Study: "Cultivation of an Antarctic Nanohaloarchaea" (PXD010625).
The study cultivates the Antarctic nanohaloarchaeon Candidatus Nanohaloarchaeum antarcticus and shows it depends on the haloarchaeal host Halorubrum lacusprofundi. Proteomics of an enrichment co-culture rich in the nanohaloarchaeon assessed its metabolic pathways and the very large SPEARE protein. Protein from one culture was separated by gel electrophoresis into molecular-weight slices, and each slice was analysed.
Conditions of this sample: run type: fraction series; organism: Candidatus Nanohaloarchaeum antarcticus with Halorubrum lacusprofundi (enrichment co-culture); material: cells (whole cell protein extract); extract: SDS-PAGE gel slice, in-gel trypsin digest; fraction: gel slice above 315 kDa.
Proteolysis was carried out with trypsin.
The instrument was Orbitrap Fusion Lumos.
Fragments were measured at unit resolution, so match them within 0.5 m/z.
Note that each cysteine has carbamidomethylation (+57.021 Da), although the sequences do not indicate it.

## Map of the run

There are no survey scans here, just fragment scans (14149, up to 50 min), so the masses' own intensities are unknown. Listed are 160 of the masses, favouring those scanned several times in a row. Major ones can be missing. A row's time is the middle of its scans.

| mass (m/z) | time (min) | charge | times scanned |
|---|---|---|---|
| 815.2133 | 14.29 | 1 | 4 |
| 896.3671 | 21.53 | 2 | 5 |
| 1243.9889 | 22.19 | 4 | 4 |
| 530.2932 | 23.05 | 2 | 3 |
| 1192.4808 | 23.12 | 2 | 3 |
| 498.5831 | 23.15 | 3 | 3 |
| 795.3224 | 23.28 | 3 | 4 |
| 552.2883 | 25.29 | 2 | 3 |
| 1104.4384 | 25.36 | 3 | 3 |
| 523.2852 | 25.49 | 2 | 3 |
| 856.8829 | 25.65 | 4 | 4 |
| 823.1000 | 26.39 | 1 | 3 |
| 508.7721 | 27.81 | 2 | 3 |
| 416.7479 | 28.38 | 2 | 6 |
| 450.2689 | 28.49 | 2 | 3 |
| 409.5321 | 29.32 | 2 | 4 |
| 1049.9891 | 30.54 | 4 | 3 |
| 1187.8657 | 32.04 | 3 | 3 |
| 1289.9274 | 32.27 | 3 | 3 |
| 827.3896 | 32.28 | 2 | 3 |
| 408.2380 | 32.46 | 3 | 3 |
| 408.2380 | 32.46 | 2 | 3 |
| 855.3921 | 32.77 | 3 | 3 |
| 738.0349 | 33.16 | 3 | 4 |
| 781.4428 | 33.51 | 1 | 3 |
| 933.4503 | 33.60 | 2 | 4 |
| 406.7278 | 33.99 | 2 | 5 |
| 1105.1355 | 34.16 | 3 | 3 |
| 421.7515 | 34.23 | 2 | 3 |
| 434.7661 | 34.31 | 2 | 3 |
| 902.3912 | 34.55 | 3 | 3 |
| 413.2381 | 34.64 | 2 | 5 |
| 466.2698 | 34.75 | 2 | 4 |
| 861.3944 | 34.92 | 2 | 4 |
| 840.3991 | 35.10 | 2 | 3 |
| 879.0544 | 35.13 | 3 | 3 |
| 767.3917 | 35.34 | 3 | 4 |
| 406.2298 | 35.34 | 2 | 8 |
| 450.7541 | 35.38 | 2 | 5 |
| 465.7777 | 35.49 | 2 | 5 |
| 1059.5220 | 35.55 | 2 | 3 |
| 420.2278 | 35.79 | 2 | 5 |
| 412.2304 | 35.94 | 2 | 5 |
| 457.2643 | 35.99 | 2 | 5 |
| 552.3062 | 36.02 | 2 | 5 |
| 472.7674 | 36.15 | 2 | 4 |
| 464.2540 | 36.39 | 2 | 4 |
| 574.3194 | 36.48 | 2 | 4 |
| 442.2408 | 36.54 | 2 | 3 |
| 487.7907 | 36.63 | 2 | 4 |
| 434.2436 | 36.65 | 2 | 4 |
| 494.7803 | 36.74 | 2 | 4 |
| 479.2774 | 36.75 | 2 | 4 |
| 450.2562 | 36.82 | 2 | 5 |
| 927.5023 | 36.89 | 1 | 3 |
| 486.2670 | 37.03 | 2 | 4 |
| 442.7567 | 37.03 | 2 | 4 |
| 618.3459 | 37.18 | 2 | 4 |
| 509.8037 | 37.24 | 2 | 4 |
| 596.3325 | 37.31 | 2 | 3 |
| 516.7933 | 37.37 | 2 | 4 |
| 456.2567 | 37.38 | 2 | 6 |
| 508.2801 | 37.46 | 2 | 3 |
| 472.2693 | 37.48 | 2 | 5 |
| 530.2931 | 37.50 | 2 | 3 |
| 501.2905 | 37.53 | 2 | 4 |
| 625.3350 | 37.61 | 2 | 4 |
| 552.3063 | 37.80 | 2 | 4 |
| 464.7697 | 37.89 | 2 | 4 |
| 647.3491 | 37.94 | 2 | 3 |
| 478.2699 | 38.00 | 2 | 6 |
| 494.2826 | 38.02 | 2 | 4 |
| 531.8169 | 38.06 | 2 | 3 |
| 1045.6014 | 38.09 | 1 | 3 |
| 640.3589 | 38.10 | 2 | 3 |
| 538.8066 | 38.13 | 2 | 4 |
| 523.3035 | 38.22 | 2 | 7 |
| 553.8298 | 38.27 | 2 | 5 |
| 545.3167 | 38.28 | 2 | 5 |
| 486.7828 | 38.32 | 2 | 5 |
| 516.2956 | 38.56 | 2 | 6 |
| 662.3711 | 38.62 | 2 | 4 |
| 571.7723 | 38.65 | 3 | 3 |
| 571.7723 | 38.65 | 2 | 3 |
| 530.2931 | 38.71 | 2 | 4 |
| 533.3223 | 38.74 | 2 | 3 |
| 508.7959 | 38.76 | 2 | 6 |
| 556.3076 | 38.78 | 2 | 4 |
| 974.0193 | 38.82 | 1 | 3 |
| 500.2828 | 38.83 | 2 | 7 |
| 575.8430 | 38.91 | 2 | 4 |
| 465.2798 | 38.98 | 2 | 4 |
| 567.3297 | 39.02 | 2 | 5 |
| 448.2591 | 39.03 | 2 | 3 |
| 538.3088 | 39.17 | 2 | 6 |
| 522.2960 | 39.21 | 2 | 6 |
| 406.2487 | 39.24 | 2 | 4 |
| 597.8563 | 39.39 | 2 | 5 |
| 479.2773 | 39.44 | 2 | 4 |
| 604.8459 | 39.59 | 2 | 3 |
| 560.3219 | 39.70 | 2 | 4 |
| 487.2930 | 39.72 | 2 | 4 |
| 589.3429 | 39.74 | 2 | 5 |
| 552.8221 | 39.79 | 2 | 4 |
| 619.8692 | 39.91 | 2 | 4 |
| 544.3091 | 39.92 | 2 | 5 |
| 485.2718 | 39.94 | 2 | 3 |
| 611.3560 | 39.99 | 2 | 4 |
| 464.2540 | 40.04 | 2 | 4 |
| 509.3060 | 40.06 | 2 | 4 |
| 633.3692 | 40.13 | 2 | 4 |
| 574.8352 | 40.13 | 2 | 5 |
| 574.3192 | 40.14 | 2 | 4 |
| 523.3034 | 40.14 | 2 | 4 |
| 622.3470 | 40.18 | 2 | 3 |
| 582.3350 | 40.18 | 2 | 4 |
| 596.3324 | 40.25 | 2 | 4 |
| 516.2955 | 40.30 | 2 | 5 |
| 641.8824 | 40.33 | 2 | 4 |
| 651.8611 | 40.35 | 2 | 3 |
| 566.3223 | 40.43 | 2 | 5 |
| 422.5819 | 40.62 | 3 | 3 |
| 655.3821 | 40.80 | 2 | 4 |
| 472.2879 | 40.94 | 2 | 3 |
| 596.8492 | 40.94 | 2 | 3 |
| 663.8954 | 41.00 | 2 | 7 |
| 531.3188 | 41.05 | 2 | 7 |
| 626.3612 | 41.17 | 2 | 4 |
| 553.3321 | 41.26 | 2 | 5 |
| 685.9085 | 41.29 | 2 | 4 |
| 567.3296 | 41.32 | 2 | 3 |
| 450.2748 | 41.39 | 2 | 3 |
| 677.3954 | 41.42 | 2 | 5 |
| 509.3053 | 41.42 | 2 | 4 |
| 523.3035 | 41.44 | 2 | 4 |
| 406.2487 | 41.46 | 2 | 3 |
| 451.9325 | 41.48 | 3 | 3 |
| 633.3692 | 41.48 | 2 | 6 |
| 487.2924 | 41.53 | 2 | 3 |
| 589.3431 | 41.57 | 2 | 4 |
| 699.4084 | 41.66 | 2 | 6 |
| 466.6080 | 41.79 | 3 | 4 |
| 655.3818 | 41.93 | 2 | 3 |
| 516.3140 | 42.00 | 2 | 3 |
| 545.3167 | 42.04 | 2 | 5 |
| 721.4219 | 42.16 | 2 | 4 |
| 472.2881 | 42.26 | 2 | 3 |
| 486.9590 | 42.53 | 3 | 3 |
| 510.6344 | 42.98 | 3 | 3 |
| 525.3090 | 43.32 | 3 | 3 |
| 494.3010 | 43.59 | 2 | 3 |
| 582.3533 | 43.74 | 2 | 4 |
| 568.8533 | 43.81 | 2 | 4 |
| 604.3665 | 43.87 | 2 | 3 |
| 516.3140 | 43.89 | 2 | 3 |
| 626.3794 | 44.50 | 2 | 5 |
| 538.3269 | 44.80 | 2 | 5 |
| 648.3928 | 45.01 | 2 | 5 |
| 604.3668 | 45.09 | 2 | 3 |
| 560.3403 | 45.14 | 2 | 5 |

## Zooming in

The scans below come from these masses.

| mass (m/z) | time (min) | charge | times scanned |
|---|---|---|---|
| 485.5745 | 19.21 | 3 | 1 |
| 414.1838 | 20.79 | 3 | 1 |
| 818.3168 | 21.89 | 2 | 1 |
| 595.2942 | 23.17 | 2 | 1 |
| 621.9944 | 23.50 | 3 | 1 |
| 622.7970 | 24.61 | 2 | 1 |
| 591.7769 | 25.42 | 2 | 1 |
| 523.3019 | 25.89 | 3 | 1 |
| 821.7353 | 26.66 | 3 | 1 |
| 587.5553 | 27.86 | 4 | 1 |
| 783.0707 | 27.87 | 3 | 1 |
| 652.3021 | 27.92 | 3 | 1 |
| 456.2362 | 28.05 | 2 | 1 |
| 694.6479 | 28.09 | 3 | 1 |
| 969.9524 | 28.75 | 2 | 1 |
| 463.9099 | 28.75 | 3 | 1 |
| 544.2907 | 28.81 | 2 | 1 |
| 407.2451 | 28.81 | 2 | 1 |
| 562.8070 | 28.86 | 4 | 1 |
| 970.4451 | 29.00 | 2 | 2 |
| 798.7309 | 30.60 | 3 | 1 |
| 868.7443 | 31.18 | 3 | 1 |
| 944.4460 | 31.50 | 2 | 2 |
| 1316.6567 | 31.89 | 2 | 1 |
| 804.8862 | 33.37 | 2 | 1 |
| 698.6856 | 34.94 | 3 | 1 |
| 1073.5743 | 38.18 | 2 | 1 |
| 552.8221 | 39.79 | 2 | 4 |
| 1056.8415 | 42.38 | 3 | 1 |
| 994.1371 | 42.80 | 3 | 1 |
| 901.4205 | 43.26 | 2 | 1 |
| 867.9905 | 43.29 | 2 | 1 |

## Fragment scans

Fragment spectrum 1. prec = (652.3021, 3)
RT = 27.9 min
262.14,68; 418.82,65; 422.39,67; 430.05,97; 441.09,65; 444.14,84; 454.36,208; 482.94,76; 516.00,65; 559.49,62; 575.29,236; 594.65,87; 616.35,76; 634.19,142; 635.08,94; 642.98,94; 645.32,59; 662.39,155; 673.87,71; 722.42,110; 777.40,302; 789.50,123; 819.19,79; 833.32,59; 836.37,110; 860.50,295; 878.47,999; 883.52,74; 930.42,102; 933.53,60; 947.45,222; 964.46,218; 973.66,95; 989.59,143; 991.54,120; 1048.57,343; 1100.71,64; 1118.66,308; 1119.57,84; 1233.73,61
Possible peptides:
1. M(ox)ANNQFNAGITDNNSLSK (confidence 90%)
Peaks accounted for:
418.82 → b7(2+)
454.36 → b8(2+)
482.94 → b9(2+)
516.00 → y10-H2O(2+)
575.29 → b5
645.32 → y6-NH3
662.39 → y6
722.42 → b6
777.40 → y7
836.37 → b7
878.47 → y8
947.45 → b9-NH3
964.46 → b9
991.54 → y9
1048.57 → y10
1233.73 → y12

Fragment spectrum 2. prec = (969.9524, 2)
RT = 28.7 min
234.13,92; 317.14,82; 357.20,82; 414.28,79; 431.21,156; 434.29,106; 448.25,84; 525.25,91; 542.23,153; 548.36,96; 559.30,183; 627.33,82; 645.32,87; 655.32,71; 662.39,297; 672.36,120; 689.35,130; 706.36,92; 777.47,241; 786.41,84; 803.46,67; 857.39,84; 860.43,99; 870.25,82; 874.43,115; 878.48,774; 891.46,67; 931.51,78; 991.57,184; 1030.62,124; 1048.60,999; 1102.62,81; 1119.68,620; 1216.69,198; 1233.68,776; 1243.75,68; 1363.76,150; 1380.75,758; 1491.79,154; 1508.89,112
Against scan 1, this peptide measures about 15.99 Da lighter. The peaks in common include scan 1's y6, y7, y8, y9, y10 and y12. Shifted by that mass: scan 1's b5 to 559.30, b6 to 706.36.
Possible peptides:
1. MANNQFNAGITDNNSLSK (confidence 99%)
Peaks accounted for:
234.13 → y2
317.14 → b3
414.28 → b4-NH3
431.21 → b4
434.29 → y4
542.23 → b5-NH3
548.36 → y5
559.30 → b5
645.32 → y6-NH3
662.39 → y6
689.35 → b6-NH3
706.36 → b6
777.47 → y7
803.46 → b7-NH3
860.43 → y8-H2O
874.43 → b8-NH3
878.48 → y8
891.46 → b8
931.51 → b9-NH3
991.57 → y9
1030.62 → y10-H2O
1048.60 → y10
1102.62 → y11-NH3
1119.68 → y11
1216.69 → y12-NH3
1233.68 → y12
1363.76 → y13-NH3 or a13
1380.75 → y13
1491.79 → y14-NH3
1508.89 → y14

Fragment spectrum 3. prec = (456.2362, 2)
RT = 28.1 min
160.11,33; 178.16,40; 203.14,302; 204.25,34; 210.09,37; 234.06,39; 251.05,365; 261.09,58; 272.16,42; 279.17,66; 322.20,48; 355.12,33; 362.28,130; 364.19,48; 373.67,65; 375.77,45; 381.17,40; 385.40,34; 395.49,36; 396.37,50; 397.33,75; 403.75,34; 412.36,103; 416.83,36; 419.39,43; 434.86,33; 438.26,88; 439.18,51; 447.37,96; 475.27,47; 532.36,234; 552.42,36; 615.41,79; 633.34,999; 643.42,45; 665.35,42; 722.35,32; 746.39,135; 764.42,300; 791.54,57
Possible peptides:
1. FMTGLTGGK (confidence 99%)
Peaks accounted for:
251.05 → a2
279.17 → b2
362.28 → y4
447.37 → p-H2O(2+)
475.27 → y5
532.36 → y6
615.41 → y7-H2O
633.34 → y7
746.39 → y8-H2O
764.42 → y8

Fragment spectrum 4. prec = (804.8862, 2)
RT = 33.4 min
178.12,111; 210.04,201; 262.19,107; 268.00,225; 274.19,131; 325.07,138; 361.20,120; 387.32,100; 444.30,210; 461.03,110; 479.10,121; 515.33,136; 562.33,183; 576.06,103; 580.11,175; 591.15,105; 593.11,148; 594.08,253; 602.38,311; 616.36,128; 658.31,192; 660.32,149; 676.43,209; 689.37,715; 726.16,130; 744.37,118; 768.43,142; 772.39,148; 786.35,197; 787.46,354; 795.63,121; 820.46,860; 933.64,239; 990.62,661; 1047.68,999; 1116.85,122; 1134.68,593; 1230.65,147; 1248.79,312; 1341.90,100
Possible peptides:
1. (ac)-SSGSNSGGLMSSAGLVR (confidence 99%)
Peaks accounted for:
274.19 → b3 or y2
361.20 → b4
387.32 → y3
444.30 → y4
515.33 → y5
562.33 → b6
602.38 → y6
658.31 → b8-H2O
676.43 → b8
689.37 → y7
772.39 → b9-NH3
820.46 → y8
933.64 → y9
990.62 → y10
1047.68 → y11
1134.68 → y12
1230.65 → y13-H2O
1248.79 → y13

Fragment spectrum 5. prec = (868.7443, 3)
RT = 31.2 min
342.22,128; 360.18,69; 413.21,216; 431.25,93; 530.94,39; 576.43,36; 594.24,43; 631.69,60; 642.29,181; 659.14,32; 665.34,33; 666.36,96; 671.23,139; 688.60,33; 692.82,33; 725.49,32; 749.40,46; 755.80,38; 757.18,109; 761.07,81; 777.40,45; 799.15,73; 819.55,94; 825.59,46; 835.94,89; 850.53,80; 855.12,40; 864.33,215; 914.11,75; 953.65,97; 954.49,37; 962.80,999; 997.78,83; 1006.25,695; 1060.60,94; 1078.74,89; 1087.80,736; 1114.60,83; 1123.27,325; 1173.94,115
Possible peptides:
1. (ac)-SETAYSPVSQHLSDIETAREEGR (confidence 99%)
Peaks accounted for:
342.22 → b3-H2O
360.18 → b3
413.21 → b4-H2O
431.25 → b4
530.94 → y9(2+)
594.24 → b5
642.29 → y17(3+)
671.23 → y18(3+)
688.60 → y12(2+)
725.49 → y19(3+)
757.18 → y13(2+)
864.33 → y15(2+)
914.11 → y16(2+)
953.65 → y17-H2O(2+)
962.80 → y17(2+)
1006.25 → y18(2+)
1060.60 → y9
1078.74 → y19-H2O(2+)
1087.80 → y19(2+)
1123.27 → y20(2+)
1173.94 → y21(2+)

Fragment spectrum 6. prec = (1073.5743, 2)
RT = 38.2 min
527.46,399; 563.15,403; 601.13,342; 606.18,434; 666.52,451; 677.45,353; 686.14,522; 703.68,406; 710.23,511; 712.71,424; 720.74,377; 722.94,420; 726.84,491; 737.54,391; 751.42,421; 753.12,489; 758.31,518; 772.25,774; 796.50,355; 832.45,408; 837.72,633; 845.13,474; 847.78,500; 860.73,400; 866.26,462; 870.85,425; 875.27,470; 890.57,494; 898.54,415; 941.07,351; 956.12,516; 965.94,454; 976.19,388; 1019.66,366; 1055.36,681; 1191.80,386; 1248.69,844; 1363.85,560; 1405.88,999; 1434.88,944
Possible peptides:
1. LVTAAAALADGTTVLTGDESLR via the M+1 peak (confidence 65%)
Peaks accounted for:
527.46 → b6
890.57 → y8
1191.80 → y11
1248.69 → y12
1363.85 → y13
1434.88 → y14

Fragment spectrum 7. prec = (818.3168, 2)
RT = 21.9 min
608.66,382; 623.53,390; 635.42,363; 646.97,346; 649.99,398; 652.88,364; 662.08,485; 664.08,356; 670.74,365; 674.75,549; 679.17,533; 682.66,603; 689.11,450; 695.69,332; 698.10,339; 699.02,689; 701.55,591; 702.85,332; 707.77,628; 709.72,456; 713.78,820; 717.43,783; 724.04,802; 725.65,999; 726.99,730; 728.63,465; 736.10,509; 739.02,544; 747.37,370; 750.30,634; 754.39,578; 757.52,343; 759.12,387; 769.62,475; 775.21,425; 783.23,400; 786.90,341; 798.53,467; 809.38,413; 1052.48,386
Possible peptides: none found

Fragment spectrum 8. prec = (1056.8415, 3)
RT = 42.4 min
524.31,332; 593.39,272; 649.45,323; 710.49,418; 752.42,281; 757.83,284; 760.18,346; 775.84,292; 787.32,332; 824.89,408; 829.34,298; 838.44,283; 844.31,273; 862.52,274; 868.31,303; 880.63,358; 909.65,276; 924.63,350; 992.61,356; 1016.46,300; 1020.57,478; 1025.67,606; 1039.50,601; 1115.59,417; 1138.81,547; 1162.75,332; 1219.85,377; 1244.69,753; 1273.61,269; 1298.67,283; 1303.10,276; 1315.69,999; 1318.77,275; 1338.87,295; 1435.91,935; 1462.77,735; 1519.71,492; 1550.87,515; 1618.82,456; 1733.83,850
Possible peptides:
1. FDNTTAHNDVEAFGVDPAELTTLGEHLGVV (confidence 99%)
Peaks accounted for:
524.31 → y5
710.49 → y7
775.84 → y15(2+)
787.32 → b7
924.63 → y9
1016.46 → b9
1025.67 → y10
1115.59 → b10
1138.81 → y11
1244.69 → b11
1298.67 → b12-NH3
1315.69 → b12
1338.87 → y13
1435.91 → y14
1462.77 → b13
1519.71 → b14
1550.87 → y15
1618.82 → b15
1733.83 → b16

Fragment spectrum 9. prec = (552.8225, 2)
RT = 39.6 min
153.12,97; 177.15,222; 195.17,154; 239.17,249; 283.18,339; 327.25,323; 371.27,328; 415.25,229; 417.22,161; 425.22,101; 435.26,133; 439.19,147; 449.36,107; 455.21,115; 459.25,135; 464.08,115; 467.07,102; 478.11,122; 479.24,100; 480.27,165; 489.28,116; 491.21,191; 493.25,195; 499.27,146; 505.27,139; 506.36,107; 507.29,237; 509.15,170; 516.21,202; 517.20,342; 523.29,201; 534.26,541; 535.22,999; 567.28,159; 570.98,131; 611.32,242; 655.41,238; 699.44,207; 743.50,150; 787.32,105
Possible peptides: none found

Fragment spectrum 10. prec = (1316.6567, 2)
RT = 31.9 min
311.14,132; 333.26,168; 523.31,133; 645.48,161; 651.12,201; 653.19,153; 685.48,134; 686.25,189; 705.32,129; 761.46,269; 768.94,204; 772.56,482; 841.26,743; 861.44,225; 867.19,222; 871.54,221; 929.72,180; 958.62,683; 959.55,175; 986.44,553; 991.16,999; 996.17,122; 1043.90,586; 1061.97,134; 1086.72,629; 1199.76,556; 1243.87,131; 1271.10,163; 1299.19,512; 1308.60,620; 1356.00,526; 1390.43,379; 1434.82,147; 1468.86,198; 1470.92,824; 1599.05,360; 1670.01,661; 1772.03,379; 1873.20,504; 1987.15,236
Possible peptides:
1. SK(ac)AESTDTTAENGVIQSVSGPVVSAR (confidence 60%)
2. (ac)-SKAESTDTTAENGVIQSVSGPVVSAR (confidence 40%)
The doubt is over which residue is modified.
Peaks accounted for under the best match:
311.14 → b3-H2O
333.26 → y3
685.48 → y7
761.46 → b7
772.56 → y8
871.54 → y9
958.62 → y10
959.55 → y10 13C
1086.72 → y11
1199.76 → y12
1308.60 → p-NH3(2+)
1356.00 → y14
1599.05 → y16
1670.01 → y17
1987.15 → y20

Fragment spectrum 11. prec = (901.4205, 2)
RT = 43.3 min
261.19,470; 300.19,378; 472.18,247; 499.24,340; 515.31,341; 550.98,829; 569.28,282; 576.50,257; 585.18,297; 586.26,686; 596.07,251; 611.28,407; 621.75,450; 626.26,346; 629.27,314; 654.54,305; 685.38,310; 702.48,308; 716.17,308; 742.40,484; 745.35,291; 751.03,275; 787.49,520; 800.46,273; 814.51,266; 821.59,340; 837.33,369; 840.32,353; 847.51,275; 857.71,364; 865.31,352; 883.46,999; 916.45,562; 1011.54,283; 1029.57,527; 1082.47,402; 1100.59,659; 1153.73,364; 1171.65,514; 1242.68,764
Possible peptides:
1. EALEDADGDLAAAIADLE (confidence 90%)
Peaks accounted for:
261.19 → y2
611.28 → b6-H2O
629.27 → b6
702.48 → y7
916.45 → b9
1011.54 → b10-H2O
1029.57 → b10
1100.59 → b11
1171.65 → b12
1242.68 → b13

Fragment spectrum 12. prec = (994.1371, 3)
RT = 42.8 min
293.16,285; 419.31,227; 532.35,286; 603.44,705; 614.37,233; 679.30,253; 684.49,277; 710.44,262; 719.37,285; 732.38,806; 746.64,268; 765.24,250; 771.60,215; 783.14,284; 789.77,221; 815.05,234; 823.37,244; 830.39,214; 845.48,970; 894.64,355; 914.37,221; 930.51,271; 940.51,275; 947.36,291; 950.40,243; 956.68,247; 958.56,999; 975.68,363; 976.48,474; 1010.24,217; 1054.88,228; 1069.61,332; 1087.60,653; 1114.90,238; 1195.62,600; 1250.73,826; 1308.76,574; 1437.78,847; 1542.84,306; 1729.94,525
Possible peptides:
1. VDFNHPLAGEDLEYEYEILEAIEDR via the M+1 peak (confidence 99%)
Peaks accounted for:
419.31 → y3
532.35 → y4
603.44 → y5
710.44 → b6
719.37 → b13(2+)
732.38 → y6
823.37 → b7
845.48 → y7
894.64 → b8
940.51 → y8-H2O
947.36 → b16(2+)
950.40 → y15(2+)
958.56 → y8
1069.61 → y9-H2O
1087.60 → y9
1195.62 → b11
1250.73 → y10
1308.76 → b12
1437.78 → b13
1542.84 → y12
1729.94 → b15

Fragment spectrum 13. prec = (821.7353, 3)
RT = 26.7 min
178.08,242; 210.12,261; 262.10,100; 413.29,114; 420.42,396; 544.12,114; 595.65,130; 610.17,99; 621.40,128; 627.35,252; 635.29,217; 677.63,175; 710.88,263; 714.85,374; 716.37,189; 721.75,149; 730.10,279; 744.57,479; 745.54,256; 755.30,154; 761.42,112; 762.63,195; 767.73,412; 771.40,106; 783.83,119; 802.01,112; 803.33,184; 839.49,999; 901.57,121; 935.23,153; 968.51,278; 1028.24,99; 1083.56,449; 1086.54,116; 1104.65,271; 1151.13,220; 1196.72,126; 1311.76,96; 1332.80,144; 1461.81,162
Possible peptides: none found

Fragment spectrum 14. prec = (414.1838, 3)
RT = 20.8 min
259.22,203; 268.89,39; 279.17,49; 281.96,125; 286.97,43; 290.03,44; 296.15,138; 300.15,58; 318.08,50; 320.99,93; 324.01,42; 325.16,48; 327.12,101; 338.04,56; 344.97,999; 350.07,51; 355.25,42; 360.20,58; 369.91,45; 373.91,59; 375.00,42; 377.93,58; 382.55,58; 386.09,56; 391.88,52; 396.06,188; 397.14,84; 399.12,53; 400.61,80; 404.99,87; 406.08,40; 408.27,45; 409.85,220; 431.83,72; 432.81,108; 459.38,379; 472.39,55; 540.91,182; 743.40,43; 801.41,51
Possible peptides:
1. CYVEGDARDR (confidence 99%)
Peaks accounted for:
259.22 → y4(2+)
290.03 → y2
296.15 → a2 or b5-H2O(2+)
324.01 → b2
344.97 → y6(2+)
409.85 → y7(2+)
459.38 → y8(2+)
540.91 → y9(2+)

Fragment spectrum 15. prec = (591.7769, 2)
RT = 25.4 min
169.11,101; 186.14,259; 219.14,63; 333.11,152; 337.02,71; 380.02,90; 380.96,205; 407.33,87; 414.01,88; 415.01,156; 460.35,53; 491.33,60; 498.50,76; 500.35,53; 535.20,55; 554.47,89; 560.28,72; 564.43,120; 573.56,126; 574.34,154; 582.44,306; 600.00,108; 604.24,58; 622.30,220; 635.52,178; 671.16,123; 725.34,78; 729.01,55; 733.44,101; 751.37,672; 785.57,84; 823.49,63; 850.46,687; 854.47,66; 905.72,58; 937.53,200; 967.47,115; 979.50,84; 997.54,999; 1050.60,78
Possible peptides:
1. GQFVESQMEK (confidence 99%)
Peaks accounted for:
169.11 → b2-NH3
186.14 → b2
333.11 → b3
407.33 → y3
535.20 → y4
554.47 → y9-H2O(2+)
582.44 → p-H2O(2+)
604.24 → y5-H2O
622.30 → y5
733.44 → y6-H2O
751.37 → y6
850.46 → y7
979.50 → y8-H2O
997.54 → y8

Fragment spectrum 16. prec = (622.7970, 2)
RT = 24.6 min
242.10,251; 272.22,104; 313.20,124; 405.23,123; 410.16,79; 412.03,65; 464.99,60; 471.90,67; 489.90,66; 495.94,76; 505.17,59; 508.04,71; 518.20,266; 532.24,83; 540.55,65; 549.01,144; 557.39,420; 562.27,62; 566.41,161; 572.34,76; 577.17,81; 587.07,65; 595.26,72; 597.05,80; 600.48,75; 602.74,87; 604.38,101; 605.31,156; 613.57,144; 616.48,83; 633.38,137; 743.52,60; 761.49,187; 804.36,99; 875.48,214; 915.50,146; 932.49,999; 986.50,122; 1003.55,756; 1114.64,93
Possible peptides:
1. (ac)-AQAGNQDLTER (confidence 99%)
Peaks accounted for:
242.10 → b2
313.20 → b3
405.23 → y3
518.20 → y4
557.39 → y10-H2O(2+)
566.41 → y10(2+)
595.26 → b6-NH3
633.38 → y5
743.52 → y6-H2O
761.49 → y6
875.48 → y7
915.50 → y8-NH3
932.49 → y8
986.50 → y9-NH3
1003.55 → y9
1114.64 → y10-NH3

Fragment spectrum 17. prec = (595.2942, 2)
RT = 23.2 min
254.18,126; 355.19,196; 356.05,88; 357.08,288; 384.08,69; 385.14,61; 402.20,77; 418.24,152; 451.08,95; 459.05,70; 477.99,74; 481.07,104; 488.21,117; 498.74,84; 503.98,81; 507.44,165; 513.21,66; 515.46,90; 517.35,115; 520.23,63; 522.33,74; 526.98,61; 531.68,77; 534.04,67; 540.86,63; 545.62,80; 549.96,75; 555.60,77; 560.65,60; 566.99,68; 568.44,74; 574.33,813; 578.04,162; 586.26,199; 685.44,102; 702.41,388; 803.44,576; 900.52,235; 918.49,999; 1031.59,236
Possible peptides:
1. GTLDTQGVQDR (confidence 99%)
Peaks accounted for:
254.18 → b3-H2O
402.20 → y7(2+)
418.24 → y3
488.21 → b5
507.44 → y9-H2O(2+)
517.35 → y4
566.99 → y10(2+)
574.33 → y5
586.26 → p-H2O(2+)
685.44 → y6-NH3
702.41 → y6
803.44 → y7
900.52 → b9
918.49 → y8
1031.59 → y9

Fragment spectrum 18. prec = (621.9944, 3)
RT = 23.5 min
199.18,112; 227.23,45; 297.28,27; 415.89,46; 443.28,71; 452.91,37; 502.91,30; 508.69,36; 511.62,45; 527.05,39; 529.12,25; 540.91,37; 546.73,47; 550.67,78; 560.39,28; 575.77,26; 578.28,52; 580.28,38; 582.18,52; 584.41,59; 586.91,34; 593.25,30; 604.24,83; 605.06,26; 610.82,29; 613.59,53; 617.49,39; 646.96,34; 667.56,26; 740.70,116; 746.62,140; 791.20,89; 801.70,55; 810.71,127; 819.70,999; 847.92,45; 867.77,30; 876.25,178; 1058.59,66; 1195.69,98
Possible peptides:
1. LLGTGQSQLRDDHPAKQ (confidence 99%)
Peaks accounted for:
199.18 → a2
227.23 → b2
443.28 → y4
580.28 → y5
604.24 → y10(2+)
740.70 → y13(2+)
791.20 → y14(2+)
810.71 → y15-H2O(2+) or y7
819.70 → y15(2+)
876.25 → y16(2+)

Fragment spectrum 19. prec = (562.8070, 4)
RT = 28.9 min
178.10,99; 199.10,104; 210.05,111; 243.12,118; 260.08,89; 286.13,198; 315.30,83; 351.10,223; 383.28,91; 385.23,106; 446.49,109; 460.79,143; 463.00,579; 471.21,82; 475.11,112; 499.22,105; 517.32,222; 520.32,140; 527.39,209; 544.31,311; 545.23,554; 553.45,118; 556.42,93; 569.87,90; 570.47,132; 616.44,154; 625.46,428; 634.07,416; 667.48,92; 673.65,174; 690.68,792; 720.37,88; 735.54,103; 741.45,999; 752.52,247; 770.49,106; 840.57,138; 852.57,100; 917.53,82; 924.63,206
Possible peptides:
1. QAVLEGATVIQVDPHANKTTR (confidence 90%)
Peaks accounted for:
460.79 → y12(3+)
463.00 → y8(2+)
520.32 → y9(2+)
569.87 → y10(2+)
634.07 → y11(2+)
690.68 → y12(2+)
770.49 → b8
924.63 → y8

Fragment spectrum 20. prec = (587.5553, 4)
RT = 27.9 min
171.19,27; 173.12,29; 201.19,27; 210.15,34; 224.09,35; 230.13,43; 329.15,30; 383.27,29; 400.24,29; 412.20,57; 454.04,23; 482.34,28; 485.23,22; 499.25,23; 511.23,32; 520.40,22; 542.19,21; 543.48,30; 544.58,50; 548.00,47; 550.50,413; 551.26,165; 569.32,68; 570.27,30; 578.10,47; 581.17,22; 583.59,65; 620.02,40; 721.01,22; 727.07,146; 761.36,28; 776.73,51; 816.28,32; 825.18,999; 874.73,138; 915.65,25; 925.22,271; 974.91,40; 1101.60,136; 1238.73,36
Possible peptides:
1. AVDNVTVPVTLHPKDGNADQTR (confidence 90%)
Peaks accounted for:
171.19 → b2
383.27 → b4-NH3
400.24 → b4
482.34 → b5-NH3
499.25 → b5
550.50 → y15(3+)
620.02 → y11(2+)
727.07 → y13(2+)
761.36 → y7
776.73 → y14(2+)
825.18 → y15(2+)
874.73 → y16(2+)
925.22 → y17(2+)
1101.60 → y10
1238.73 → y11

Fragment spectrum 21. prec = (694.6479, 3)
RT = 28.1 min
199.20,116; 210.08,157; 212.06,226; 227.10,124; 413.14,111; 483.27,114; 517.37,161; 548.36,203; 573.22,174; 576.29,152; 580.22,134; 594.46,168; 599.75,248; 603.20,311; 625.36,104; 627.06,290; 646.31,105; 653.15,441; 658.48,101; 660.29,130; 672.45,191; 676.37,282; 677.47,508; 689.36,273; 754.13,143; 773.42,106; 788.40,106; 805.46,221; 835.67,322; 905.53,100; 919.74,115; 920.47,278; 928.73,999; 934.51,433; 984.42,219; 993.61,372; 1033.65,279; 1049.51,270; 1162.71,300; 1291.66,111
Possible peptides: unassigned

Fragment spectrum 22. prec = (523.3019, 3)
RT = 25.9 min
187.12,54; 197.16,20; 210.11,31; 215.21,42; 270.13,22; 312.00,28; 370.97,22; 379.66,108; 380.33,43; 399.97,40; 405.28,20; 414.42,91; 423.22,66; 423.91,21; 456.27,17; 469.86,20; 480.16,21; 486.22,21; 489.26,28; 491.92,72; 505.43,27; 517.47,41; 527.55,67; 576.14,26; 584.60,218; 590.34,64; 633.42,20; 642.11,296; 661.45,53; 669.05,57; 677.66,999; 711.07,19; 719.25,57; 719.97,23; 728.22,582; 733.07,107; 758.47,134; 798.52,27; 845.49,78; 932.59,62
Possible peptides:
1. LTADNAALPEKLRR (confidence 98%)
Peaks accounted for:
187.12 → a2
215.21 → b2
399.97 → y6(2+)
491.92 → y8(2+)
517.47 → p-H2O(3+)
527.55 → y9(2+)
584.60 → y10(2+)
642.11 → y11(2+)
677.66 → y12(2+)
728.22 → y13(2+)
798.52 → y6

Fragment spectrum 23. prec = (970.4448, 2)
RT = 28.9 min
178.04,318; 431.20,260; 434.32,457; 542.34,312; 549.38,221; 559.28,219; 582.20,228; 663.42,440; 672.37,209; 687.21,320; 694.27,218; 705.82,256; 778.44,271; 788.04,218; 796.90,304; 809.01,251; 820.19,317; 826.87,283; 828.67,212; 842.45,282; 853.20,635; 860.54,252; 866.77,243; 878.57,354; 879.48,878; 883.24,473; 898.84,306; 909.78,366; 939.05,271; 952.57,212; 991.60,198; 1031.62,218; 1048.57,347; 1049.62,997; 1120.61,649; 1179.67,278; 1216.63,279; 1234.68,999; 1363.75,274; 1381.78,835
Against scan 2, the neutral mass is about 0.98 Da heavier. Shared peaks include that scan's b4, b5 and y4.
Possible peptides:
1. MANNQFNAGITDNN(deam)SLSK (confidence 95%)
Peaks accounted for:
431.20 → b4
434.32 → y4
542.34 → b5-NH3
549.38 → y5
559.28 → b5
663.42 → y6
778.44 → y7
860.54 → y16-H2O(2+)
879.48 → y8
1031.62 → y10-H2O
1049.62 → y10
1120.61 → y11
1216.63 → y12-H2O
1234.68 → y12
1363.75 → y13-H2O
1381.78 → y13

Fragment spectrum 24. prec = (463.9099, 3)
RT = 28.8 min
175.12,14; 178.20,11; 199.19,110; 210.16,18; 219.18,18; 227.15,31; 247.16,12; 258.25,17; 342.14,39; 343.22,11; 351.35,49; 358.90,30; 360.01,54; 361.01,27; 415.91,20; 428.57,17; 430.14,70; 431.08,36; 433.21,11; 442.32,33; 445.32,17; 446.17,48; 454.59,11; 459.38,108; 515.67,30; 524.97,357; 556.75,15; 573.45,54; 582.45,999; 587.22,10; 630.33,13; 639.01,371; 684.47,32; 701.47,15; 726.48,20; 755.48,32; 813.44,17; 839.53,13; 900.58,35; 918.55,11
Possible peptides:
1. LLDMSEGEIRAR (confidence 99%)
Peaks accounted for:
199.19 → a2
227.15 → b2
342.14 → b3
351.35 → y6(2+)
415.91 → y7(2+)
459.38 → y8(2+)
524.97 → y9(2+)
582.45 → y10(2+)
639.01 → y11(2+)

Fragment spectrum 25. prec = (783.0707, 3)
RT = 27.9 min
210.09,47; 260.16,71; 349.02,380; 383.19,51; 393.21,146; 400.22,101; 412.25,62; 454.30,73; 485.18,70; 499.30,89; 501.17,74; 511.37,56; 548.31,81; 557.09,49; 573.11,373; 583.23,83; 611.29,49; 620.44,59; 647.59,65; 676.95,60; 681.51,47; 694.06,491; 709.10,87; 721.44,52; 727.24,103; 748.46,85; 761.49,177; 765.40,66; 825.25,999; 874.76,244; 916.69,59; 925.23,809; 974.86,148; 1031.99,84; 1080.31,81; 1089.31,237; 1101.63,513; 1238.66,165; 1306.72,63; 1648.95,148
The same neutral mass as scan 20, at another charge and at about the same time. The peaks in common include that scan's b5, y7, y10, y11, y13(2+), y15(2+), y16(2+) and y17(2+).
Possible peptides:
1. AVDNVTVPVTLHPKDGNADQTR (confidence 99%)
Peaks accounted for:
260.16 → y4(2+)
383.19 → b4-NH3
400.22 → b4
485.18 → y13(3+)
499.30 → b5
501.17 → y4-H2O
681.51 → b7-H2O
727.24 → y13(2+)
761.49 → y7
825.25 → y15(2+)
874.76 → y16(2+)
925.23 → y17(2+)
974.86 → y18(2+)
1031.99 → y19(2+)
1080.31 → y20-H2O(2+)
1089.31 → y20(2+)
1101.63 → y10
1238.66 → y11
1648.95 → y15

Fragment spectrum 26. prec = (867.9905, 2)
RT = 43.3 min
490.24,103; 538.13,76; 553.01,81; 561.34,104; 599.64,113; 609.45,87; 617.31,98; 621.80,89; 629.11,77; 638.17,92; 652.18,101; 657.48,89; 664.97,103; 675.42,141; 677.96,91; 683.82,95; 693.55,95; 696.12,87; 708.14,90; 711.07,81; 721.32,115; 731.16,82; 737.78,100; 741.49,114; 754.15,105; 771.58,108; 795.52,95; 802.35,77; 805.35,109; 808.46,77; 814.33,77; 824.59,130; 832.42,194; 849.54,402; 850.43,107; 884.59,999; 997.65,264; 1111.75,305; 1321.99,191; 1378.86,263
Possible peptides:
1. EGGLGPLNIPLLADVTR (confidence 90%)
Peaks accounted for:
490.24 → y4
561.34 → y5
657.48 → y6-NH3
721.32 → b8-NH3
884.59 → y8
997.65 → y9
1111.75 → y10
1378.86 → y13

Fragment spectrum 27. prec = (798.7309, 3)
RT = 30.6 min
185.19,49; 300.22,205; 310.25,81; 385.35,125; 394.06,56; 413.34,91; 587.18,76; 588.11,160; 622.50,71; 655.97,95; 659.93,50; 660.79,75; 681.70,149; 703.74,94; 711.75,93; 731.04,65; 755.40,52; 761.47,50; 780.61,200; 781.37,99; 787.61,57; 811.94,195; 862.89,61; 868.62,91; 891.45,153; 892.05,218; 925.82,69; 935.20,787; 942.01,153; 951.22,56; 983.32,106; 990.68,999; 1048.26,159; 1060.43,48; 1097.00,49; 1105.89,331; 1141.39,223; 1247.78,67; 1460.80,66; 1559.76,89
Possible peptides:
1. IADILSGESATAERENDVNVYK (confidence 90%)
Peaks accounted for:
185.19 → b2
300.22 → b3
310.25 → y2
385.35 → a4
413.34 → b4
622.50 → y5
659.93 → y11-H2O(2+)
761.47 → y21(3+)
862.89 → y15(2+)
868.62 → b9-H2O
891.45 → y16(2+)
935.20 → y17(2+)
1048.26 → y19(2+)
1105.89 → y20(2+)
1141.39 → y21(2+)
1247.78 → y10-H2O

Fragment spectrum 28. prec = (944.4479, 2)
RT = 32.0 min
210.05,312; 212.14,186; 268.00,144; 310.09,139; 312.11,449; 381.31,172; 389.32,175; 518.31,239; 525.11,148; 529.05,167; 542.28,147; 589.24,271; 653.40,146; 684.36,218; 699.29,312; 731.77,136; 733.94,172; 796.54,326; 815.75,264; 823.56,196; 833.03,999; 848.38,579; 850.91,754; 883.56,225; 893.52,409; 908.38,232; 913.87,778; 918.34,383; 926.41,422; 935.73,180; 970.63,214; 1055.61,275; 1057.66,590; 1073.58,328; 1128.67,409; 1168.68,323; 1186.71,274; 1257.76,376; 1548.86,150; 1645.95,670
Possible peptides: none found

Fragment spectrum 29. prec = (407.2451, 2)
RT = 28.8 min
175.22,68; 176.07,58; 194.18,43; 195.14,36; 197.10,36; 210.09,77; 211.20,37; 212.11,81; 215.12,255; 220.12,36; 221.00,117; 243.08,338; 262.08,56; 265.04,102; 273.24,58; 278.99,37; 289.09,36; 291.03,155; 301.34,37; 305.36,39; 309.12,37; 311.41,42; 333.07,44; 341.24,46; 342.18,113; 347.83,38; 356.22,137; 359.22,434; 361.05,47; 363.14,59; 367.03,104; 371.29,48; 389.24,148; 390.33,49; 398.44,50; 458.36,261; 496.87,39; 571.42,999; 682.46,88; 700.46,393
Possible peptides:
1. LELVPSR (confidence 99%)
Peaks accounted for:
175.22 → y1
215.12 → a2
243.08 → b2
262.08 → y2
341.24 → y3-H2O
342.18 → y3-NH3
356.22 → b3
359.22 → y3
458.36 → y4
571.42 → y5
682.46 → y6-H2O
700.46 → y6

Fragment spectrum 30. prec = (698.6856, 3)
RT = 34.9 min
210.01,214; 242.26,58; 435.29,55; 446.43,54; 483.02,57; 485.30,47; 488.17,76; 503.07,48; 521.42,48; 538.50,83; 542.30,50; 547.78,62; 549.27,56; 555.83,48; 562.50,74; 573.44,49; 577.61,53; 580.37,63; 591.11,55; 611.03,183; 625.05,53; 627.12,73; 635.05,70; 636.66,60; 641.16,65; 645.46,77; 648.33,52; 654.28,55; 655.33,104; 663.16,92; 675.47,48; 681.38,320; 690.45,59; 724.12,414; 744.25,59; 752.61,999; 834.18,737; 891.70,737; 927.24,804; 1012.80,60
Possible peptides:
1. AGLADYGPEGMSGFIVTRPR (confidence 90%)
Peaks accounted for:
242.26 → b3
591.11 → b6
611.03 → y11(2+)
648.33 → b7
675.47 → y12(2+)
724.12 → y13(2+)
752.61 → y14(2+)
834.18 → y15(2+) or b17(2+)
891.70 → y16(2+)
927.24 → y17(2+)

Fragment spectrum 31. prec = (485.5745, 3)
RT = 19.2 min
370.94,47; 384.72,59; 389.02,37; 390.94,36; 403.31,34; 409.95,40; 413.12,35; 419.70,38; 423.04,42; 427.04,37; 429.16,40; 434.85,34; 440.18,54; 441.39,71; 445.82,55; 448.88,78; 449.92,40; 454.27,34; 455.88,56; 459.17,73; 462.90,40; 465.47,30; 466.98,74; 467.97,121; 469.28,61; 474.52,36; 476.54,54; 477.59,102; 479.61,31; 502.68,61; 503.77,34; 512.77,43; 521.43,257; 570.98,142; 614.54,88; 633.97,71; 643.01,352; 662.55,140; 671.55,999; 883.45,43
Possible peptides:
1. LGGSVSGEHGDGRAR (confidence 99%)
Peaks accounted for:
384.72 → y7(2+)
459.17 → y4
477.59 → y9(2+)
521.43 → y10(2+)
570.98 → y11(2+)
614.54 → y12(2+)
643.01 → y13(2+)
662.55 → y14-H2O(2+)
671.55 → y14(2+)

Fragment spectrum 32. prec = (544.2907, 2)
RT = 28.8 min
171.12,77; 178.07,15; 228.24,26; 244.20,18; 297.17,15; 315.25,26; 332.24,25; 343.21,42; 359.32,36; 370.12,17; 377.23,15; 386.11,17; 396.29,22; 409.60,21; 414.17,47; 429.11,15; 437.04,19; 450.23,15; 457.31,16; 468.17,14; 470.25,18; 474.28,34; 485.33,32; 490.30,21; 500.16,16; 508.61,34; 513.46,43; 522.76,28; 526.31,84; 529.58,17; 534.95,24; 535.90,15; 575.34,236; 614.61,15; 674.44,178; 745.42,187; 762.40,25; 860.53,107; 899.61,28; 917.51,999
Possible peptides:
1. AVGDAVTDLAR (confidence 99%)
Peaks accounted for:
171.12 → b2
315.25 → a4
343.21 → b4
359.32 → y3
396.29 → b5-H2O
414.17 → b5
474.28 → y4
485.33 → a6
513.46 → b6
575.34 → y5
674.44 → y6
745.42 → y7
860.53 → y8
899.61 → y9-H2O
917.51 → y9

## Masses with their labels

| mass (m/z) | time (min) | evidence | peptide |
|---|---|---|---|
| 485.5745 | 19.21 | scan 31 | LGGSVSGEHGDGRAR |
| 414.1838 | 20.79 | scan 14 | CYVEGDARDR |
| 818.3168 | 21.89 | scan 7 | unknown |
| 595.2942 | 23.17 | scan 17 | GTLDTQGVQDR |
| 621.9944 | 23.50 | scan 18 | LLGTGQSQLRDDHPAKQ |
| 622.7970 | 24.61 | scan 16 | (ac)-AQAGNQDLTER |
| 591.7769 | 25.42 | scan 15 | GQFVESQMEK |
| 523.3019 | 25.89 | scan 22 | LTADNAALPEKLRR |
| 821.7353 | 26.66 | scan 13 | unknown |
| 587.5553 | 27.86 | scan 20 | AVDNVTVPVTLHPKDGNADQTR |
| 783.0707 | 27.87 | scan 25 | AVDNVTVPVTLHPKDGNADQTR |
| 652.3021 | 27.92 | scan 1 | M(ox)ANNQFNAGITDNNSLSK |
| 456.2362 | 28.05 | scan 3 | FMTGLTGGK |
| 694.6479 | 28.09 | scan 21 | unknown |
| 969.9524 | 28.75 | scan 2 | MANNQFNAGITDNNSLSK |
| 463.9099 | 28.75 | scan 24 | LLDMSEGEIRAR |
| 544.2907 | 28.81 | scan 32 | AVGDAVTDLAR |
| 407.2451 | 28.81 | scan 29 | LELVPSR |
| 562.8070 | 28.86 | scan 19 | QAVLEGATVIQVDPHANKTTR |
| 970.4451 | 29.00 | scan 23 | MANNQFNAGITDNN(deam)SLSK |
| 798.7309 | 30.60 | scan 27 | IADILSGESATAERENDVNVYK |
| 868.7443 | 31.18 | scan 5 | (ac)-SETAYSPVSQHLSDIETAREEGR |
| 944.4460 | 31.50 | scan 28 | unknown |
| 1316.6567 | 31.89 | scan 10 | SK(ac)AESTDTTAENGVIQSVSGPVVSAR (site uncertain) |
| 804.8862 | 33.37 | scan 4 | (ac)-SSGSNSGGLMSSAGLVR |
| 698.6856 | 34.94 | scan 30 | AGLADYGPEGMSGFIVTRPR |
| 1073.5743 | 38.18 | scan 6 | LVTAAAALADGTTVLTGDESLR via the M+1 peak (uncertain) |
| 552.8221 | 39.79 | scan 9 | probably an ethoxylated polymer, one of a series 44.026 Da apart in neutral mass |
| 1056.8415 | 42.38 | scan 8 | FDNTTAHNDVEAFGVDPAELTTLGEHLGVV |
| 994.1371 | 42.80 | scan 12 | VDFNHPLAGEDLEYEYEILEAIEDR via the M+1 peak |
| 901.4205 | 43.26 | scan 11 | EALEDADGDLAAAIADLE |
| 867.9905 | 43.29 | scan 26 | EGGLGPLNIPLLADVTR |